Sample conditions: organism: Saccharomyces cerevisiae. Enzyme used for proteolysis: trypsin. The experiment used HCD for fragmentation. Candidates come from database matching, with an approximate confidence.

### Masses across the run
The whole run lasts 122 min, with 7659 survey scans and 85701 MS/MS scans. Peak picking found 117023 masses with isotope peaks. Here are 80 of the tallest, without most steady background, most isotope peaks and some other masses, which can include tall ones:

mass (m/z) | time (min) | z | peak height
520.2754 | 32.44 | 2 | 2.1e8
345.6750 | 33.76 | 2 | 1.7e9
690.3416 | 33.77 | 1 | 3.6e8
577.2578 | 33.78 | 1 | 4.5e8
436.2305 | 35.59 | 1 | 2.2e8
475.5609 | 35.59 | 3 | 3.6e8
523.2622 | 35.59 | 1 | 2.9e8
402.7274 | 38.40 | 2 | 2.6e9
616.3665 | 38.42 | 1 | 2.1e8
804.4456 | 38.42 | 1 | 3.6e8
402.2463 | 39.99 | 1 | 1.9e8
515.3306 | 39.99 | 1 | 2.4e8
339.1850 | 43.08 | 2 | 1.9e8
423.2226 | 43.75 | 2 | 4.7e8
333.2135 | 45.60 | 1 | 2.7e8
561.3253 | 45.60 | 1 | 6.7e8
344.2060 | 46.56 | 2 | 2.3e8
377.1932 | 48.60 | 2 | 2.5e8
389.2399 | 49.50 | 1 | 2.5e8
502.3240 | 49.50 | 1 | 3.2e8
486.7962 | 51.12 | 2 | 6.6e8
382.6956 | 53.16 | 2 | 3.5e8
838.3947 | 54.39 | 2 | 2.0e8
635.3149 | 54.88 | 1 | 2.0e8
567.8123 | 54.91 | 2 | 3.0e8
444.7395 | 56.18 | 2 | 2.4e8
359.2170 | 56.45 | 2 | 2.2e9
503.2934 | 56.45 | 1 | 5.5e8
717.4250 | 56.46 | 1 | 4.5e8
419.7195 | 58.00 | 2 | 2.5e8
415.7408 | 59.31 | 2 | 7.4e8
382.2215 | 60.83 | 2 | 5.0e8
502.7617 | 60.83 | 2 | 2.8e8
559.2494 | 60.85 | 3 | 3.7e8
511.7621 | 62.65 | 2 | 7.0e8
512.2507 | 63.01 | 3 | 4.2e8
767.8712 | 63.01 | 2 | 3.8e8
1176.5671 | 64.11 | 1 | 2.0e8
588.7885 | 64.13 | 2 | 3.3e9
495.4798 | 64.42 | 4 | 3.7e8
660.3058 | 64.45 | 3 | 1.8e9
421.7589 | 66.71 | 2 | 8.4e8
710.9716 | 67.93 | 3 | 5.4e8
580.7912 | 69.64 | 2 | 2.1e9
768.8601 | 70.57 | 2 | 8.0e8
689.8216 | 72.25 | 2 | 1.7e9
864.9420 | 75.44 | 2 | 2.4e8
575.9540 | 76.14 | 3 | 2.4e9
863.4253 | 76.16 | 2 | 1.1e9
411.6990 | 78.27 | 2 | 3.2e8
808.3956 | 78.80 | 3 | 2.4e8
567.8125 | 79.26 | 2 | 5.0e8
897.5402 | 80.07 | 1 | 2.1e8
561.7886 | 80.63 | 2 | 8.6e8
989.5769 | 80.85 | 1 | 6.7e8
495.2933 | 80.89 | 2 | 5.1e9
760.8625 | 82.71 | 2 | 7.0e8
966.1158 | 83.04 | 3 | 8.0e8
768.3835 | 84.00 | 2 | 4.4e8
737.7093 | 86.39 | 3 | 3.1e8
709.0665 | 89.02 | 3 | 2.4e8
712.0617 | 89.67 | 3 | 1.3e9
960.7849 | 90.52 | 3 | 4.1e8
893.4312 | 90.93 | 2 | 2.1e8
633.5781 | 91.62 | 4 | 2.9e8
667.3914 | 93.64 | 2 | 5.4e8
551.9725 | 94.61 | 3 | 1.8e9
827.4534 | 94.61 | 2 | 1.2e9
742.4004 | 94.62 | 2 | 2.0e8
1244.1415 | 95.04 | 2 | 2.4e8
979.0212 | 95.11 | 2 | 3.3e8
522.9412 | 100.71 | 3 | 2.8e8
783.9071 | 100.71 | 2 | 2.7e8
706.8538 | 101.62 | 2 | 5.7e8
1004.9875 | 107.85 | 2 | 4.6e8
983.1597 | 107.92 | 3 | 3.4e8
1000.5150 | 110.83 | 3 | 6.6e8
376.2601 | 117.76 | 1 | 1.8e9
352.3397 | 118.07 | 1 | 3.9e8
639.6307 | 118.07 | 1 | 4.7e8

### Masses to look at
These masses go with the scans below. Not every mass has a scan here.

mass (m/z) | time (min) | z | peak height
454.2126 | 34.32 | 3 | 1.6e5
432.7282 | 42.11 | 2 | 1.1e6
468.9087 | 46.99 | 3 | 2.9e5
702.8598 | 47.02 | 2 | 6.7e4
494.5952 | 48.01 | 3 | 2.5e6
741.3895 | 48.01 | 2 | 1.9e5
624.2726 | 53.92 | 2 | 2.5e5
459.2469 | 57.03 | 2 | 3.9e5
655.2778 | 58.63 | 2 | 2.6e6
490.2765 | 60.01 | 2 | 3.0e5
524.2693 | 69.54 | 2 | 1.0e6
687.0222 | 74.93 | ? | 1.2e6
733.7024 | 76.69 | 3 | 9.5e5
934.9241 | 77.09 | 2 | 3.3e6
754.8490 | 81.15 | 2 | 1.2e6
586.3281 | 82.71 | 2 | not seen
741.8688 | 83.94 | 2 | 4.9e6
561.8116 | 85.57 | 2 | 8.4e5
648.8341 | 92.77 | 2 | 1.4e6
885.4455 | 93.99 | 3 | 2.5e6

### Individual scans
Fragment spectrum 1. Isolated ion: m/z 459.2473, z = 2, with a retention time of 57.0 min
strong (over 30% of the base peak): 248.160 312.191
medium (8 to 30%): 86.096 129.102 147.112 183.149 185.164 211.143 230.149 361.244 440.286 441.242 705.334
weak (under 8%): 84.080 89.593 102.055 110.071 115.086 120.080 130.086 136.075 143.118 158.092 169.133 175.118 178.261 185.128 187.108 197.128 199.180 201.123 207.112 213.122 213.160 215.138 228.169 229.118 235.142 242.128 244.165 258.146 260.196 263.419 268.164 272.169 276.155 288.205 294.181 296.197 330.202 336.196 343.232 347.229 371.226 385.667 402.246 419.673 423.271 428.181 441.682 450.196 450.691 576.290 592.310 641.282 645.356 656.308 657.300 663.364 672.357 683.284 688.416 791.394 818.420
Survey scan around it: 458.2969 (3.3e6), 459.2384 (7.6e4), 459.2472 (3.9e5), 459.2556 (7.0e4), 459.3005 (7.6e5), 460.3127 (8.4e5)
Suggested sequence: VIEC[+71.0371]NIR (good)
Explained peaks:
imm(L/I)	86.096
imm(E)	102.055
y1-NH3	158.092
y1	175.118
a2	185.164
b2	213.160
y2	288.205
y3	402.246
y4	576.290
y5	705.334
y6	818.420

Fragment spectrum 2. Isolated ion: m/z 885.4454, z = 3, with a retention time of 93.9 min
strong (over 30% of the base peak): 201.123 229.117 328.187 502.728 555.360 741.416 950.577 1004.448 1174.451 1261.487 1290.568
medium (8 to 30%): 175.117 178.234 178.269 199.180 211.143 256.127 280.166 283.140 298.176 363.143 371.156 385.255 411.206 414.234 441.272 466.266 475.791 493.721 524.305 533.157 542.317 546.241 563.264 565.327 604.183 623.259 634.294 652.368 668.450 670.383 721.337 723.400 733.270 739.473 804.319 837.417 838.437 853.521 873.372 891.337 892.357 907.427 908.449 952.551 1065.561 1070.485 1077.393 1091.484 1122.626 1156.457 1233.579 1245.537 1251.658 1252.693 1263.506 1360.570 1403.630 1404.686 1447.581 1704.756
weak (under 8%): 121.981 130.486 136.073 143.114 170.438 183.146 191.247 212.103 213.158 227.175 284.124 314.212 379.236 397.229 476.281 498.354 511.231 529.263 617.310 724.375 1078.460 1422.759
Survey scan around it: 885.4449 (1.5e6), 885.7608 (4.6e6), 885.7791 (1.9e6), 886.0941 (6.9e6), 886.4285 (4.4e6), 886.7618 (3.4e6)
Suggested sequence: LIENADHNYYGIEGDPNALGLPIR (firm)
Explained peaks:
imm(Y)	136.073
y1	175.117
a2	199.180
b2	227.175
internal PNA	283.140
y3	385.255
y9(2+)	475.791
y10-H2O(2+)	524.305
y5	555.360
y6	668.450
y7	739.473
y8	853.521
b8	907.427
y9	950.577
b9	1070.485
y11	1122.626
y12	1251.658
b11	1290.568
b15	1704.756

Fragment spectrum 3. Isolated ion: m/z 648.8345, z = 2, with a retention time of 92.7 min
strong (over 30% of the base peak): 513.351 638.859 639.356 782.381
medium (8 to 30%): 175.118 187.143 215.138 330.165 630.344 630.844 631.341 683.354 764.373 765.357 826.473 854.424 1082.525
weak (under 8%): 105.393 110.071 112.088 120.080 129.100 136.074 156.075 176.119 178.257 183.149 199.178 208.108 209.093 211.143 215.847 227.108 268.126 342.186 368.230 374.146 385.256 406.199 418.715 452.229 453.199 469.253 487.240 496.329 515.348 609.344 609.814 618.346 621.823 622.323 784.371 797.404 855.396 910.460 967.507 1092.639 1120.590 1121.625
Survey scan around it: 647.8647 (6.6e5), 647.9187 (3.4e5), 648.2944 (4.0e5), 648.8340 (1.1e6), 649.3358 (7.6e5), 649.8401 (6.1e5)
Suggested sequence: TLDLGNPVLSMH (firm)
Explained peaks:
imm(H)	110.071
y1	156.075
a2	187.143
b2	215.138
b3	330.165
y6(2+)	342.186
y3	374.146
y8-H2O(2+)	418.715
y4	487.240
y6	683.354
y7	797.404
y8	854.424
y9	967.507
y10	1082.525

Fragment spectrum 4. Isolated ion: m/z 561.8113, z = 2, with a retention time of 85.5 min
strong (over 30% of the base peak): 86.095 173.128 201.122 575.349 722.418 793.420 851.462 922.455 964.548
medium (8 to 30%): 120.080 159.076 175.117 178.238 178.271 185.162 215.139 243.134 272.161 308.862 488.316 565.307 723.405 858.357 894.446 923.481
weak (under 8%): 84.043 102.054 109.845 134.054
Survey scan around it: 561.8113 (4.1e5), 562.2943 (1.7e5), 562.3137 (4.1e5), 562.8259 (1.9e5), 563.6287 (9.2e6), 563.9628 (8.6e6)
Suggested sequence: SAIEFSTIVR (firm)
Explained peaks:
imm(E-H2O)	84.043
imm(L/I)	86.095
imm(E)	102.054
imm(F)	120.080
b2	159.076
y1	175.117
internal TI	215.139
internal IE	243.134
b3	272.161
y4	488.316
y5	575.349
y6	722.418
y7	851.462
y8	964.548

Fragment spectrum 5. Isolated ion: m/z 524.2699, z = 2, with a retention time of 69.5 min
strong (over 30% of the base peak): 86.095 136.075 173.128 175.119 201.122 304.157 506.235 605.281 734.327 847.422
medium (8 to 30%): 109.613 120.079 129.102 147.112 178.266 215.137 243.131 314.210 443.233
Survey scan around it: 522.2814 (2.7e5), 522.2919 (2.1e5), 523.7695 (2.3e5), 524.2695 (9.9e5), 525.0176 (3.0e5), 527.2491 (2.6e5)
Suggested sequence: SILEVSDER (firm)
Explained peaks:
imm(L/I)	86.095
a2	173.128
y1	175.119
b2	201.122
internal LE-CO	215.137
internal LE	243.131
y2	304.157
b3	314.210
y5	605.281
y6	734.327
y7	847.422

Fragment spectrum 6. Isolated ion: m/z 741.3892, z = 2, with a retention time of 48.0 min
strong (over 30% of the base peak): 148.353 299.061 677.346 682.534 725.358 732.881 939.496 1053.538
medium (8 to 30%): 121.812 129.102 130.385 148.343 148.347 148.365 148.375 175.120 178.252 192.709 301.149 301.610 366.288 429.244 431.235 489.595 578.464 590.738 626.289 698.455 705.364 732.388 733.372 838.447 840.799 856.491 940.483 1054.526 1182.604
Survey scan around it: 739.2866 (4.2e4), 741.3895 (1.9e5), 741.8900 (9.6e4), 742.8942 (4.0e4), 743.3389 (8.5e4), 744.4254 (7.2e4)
Suggested sequence: KGDKNTIVSSYNR (firm)
Explained peaks:
y1	175.120
b3	301.149
b4	429.244
y5	626.289
y12(2+)	677.346
y6	725.358
prec-H2O(2+)	732.388
prec-NH3(2+)	732.881
y7	838.447
b8	856.491
y8	939.496
y9	1053.538

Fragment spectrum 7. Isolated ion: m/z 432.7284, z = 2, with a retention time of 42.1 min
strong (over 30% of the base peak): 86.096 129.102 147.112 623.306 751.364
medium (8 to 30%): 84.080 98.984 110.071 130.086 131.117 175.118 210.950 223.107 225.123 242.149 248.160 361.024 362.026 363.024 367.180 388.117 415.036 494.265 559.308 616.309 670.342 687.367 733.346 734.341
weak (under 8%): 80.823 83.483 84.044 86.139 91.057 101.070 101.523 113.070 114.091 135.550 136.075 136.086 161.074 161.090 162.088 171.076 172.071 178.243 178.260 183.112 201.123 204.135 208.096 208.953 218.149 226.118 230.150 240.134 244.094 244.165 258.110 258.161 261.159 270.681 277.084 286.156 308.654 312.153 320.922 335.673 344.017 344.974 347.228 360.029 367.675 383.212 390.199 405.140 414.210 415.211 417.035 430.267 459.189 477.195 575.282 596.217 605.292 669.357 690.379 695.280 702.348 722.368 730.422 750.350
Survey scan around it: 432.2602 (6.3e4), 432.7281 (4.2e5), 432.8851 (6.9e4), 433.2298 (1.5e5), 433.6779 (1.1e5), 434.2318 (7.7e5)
Suggested sequence: IQEM(+15.99)VTK (firm)
Explained peaks:
imm(E-H2O)	84.044
imm(K-NH3)	84.080
imm(L/I)	86.096
imm(Q)	101.070
y1-H2O	129.102
y1-NH3	130.086
y1	147.112
internal VT-H2O	183.112
internal VT	201.123
b2-NH3	225.123
y2-H2O	230.150
b2	242.149
y2	248.160
internal QE	258.110
internal EM(+15.99)	277.084
y5(2+)	312.153
y3	347.228
y6-H2O(2+)	367.180
y6-NH3(2+)	367.675
internal QEM(+15.99)	405.140
y4-CH4SO	430.267
y4	494.265
y5-CH4SO	559.308
y5-H2O	605.292
y5	623.306
y6-CH4SO	687.367
y6-NH3	734.341
y6	751.364

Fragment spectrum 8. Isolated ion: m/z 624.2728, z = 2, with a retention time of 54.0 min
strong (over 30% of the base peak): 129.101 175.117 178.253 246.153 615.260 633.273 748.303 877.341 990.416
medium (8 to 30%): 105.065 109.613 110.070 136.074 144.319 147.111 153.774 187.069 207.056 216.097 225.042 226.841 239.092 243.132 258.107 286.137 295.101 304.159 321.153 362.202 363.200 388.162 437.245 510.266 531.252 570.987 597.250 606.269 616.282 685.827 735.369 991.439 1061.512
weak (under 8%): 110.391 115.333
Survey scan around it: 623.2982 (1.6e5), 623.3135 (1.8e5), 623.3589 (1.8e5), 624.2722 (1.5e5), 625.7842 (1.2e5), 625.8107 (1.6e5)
Suggested sequence: QELEDAEEER (firm)
Explained peaks:
y1	175.117
b2	258.107
y2	304.159
b5-H2O	597.250
b5	615.260
y5	633.273
y6	748.303
y7	877.341
y8	990.416

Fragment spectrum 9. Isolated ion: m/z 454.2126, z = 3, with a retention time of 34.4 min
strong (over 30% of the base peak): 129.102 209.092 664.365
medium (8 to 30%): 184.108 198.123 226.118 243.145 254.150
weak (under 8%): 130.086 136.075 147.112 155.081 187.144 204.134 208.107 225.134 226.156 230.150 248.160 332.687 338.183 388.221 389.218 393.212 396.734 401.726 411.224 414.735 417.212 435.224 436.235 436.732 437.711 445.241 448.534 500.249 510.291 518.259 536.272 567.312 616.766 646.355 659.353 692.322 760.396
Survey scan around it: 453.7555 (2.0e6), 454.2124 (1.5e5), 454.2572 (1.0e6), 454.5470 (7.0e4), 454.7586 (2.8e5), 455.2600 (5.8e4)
Suggested sequence: KDQDDRDHFGK (good)
Explained peaks:
y1-H2O	129.102
y1-NH3	130.086
y1	147.112
y2	204.134
b2-H2O	226.118
y7(2+)	437.711
prec-NH3(3+)	448.534
y10(2+)	616.766

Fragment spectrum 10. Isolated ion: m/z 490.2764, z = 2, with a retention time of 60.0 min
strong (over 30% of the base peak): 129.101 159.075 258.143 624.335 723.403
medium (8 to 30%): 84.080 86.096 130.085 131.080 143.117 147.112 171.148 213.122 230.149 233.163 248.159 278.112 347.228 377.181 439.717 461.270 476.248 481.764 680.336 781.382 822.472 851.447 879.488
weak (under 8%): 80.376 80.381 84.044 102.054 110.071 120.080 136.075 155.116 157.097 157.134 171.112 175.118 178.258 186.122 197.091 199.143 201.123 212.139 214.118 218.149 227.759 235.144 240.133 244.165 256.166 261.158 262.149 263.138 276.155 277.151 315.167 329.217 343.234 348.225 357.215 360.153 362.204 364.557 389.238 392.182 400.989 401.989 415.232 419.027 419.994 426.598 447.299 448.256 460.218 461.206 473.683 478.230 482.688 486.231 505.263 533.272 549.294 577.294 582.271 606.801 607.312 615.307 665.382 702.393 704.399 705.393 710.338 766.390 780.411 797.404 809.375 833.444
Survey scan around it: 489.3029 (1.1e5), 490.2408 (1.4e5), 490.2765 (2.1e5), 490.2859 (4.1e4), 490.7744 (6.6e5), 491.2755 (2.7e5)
Suggested sequence: KADYLLEK (firm)
Explained peaks:
imm(E-H2O)	84.044
imm(K-NH3)	84.080
imm(L/I)	86.096
imm(E)	102.054
y1-H2O	129.101
y1-NH3	130.085
imm(Y)	136.075
y1	147.112
y2-H2O	258.143
y2	276.155
b3	315.167
y3	389.238
b4-H2O	460.218
b4-NH3	461.206
b4	478.230
prec-NH3(2+)	481.764
y5	665.382
b6	704.399
y6	780.411
b7	833.444
y7	851.447

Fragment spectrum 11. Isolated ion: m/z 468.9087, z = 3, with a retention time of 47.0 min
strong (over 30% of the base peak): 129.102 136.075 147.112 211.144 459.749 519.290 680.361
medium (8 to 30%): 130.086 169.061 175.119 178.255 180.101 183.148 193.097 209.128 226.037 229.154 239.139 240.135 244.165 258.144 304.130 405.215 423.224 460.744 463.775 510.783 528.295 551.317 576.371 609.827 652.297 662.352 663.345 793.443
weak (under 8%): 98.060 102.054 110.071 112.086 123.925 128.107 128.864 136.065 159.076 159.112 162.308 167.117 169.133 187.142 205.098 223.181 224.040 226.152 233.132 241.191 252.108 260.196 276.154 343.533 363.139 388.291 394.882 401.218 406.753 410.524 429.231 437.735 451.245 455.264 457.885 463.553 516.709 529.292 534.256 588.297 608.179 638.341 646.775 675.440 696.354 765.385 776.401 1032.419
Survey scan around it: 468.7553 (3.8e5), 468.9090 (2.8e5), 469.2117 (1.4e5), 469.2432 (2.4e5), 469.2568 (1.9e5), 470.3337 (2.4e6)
Suggested sequence: EGYENHVSTLKK (firm)
Explained peaks:
a1	102.054
imm(H)	110.071
y1-H2O	129.102
y1-NH3	130.086
imm(Y)	136.075
y1	147.112
a2	159.076
b2-H2O	169.061
y3	388.291
y7(2+)	406.753
y8-NH3(2+)	455.264
y8(2+)	463.775
y9-H2O(2+)	519.290
y9(2+)	528.295
y5	576.371
y10(2+)	609.827
y11(2+)	638.341
y6	675.440

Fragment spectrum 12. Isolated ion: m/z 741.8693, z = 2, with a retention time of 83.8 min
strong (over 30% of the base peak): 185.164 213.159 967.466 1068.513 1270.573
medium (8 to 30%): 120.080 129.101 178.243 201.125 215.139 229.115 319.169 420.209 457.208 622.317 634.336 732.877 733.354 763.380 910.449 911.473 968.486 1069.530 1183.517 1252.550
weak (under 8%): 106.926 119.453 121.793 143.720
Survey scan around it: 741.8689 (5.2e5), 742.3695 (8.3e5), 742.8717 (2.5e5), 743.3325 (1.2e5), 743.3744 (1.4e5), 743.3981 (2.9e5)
Suggested sequence: VLSDTGFETLTGDK (firm)
Explained peaks:
imm(F)	120.080
y1-H2O	129.101
a2	185.164
b2	213.159
internal TL	215.139
y4	420.209
y6	634.336
prec-NH3(2+)	733.354
y7	763.380
y8	910.449
y9	967.466
y10	1068.513
y12-H2O	1252.550
y12	1270.573

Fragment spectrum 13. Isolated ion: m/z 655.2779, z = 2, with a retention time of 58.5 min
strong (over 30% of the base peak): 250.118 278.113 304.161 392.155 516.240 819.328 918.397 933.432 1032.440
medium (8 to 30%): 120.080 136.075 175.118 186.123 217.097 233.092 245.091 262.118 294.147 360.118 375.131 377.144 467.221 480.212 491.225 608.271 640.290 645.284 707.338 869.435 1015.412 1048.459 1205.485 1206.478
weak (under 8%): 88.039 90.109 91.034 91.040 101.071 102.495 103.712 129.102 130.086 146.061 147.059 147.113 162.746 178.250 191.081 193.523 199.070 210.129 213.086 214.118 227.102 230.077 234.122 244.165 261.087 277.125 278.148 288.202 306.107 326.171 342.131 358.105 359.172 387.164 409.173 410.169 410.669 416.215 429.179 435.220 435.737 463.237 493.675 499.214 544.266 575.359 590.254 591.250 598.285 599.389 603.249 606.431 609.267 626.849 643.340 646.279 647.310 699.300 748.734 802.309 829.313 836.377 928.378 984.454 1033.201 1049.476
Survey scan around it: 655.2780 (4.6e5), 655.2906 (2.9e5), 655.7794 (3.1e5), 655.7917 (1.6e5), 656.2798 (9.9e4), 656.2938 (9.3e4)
Suggested sequence: NYNVC[+71.0371]EPDER (good)
Explained peaks:
imm(D)	88.039
imm(Y)	136.075
y1	175.118
internal NV-CO	186.123
internal PD	213.086
internal NV	214.118
internal EP	227.102
a2	250.118
b2-NH3	261.087
b2	278.113
y2	304.161
internal EPD	342.131
b3-NH3	375.131
b3	392.155
y6(2+)	410.169
b4	491.225
y4-NH3	499.214
y4	516.240
y5	645.284
y6-NH3	802.309
y6	819.328
y7	918.397
y8-NH3	1015.412
y8	1032.440

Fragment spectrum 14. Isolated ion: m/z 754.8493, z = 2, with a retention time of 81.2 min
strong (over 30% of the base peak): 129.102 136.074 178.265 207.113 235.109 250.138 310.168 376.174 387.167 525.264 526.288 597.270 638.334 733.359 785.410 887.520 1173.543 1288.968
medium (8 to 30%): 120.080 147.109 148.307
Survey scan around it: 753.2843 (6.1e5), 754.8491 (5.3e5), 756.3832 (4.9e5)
Suggested sequence: AYTGSDEFLSQYK (good)
Explained peaks:
imm(F)	120.080
y1-H2O	129.102
imm(Y)	136.074
a2	207.113
b2	235.109
y4	525.264
y6	785.410
y10	1173.543

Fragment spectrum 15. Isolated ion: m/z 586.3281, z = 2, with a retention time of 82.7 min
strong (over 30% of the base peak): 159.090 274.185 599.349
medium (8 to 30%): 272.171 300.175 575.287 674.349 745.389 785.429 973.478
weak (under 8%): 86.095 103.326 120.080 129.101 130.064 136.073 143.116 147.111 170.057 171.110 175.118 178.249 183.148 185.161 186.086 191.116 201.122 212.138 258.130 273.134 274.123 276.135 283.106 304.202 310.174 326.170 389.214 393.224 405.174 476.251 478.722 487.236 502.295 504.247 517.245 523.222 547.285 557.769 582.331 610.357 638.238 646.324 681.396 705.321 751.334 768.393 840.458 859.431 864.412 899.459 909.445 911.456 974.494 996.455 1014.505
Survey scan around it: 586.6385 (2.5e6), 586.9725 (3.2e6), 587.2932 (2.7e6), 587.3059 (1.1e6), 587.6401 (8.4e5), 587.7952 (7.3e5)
Suggested sequence: no confident match

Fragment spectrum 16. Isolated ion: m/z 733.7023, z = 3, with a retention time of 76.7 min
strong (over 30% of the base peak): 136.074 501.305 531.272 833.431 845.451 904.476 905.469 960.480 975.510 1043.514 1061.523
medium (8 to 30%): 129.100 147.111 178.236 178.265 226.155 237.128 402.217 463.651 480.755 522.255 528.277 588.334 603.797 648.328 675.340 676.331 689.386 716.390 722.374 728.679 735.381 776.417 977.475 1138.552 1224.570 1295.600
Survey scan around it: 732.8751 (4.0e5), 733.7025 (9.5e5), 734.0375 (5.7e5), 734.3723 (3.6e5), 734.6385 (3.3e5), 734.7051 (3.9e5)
Suggested sequence: REEIFGLDTYAAGSTSPKEK (firm)
Explained peaks:
imm(Y)	136.074
y1	147.111
internal PK	226.155
y4	501.305
b9-H2O(2+)	522.255
b4	528.277
b9(2+)	531.272
y5	588.334
b10-H2O(2+)	603.797
b11(2+)	648.328
b5	675.340
y6	689.386
y7	776.417
y8	833.431
b7	845.451
y9	904.476
b8	960.480
y10	975.510
b9-H2O	1043.514
b9	1061.523
y11	1138.552
b10	1224.570

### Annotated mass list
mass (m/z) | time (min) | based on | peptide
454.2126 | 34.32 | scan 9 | KDQDDRDHFGK
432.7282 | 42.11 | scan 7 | IQEM(+15.99)VTK
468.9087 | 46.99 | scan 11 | EGYENHVSTLKK
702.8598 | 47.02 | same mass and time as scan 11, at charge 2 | EGYENHVSTLKK
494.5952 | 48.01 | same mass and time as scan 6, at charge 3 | KGDKNTIVSSYNR
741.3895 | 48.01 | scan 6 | KGDKNTIVSSYNR
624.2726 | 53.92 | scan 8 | QELEDAEEER
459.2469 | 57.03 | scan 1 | VIEC[+71.0371]NIR
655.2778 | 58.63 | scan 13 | NYNVC[+71.0371]EPDER
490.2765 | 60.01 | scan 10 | KADYLLEK
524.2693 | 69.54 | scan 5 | SILEVSDER
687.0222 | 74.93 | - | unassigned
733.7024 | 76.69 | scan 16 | REEIFGLDTYAAGSTSPKEK
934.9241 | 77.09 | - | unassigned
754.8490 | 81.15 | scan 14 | AYTGSDEFLSQYK
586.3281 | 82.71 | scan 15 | unassigned
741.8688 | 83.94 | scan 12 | VLSDTGFETLTGDK
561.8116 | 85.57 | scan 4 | SAIEFSTIVR
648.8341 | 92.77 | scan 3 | TLDLGNPVLSMH
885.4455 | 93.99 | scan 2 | LIENADHNYYGIEGDPNALGLPIR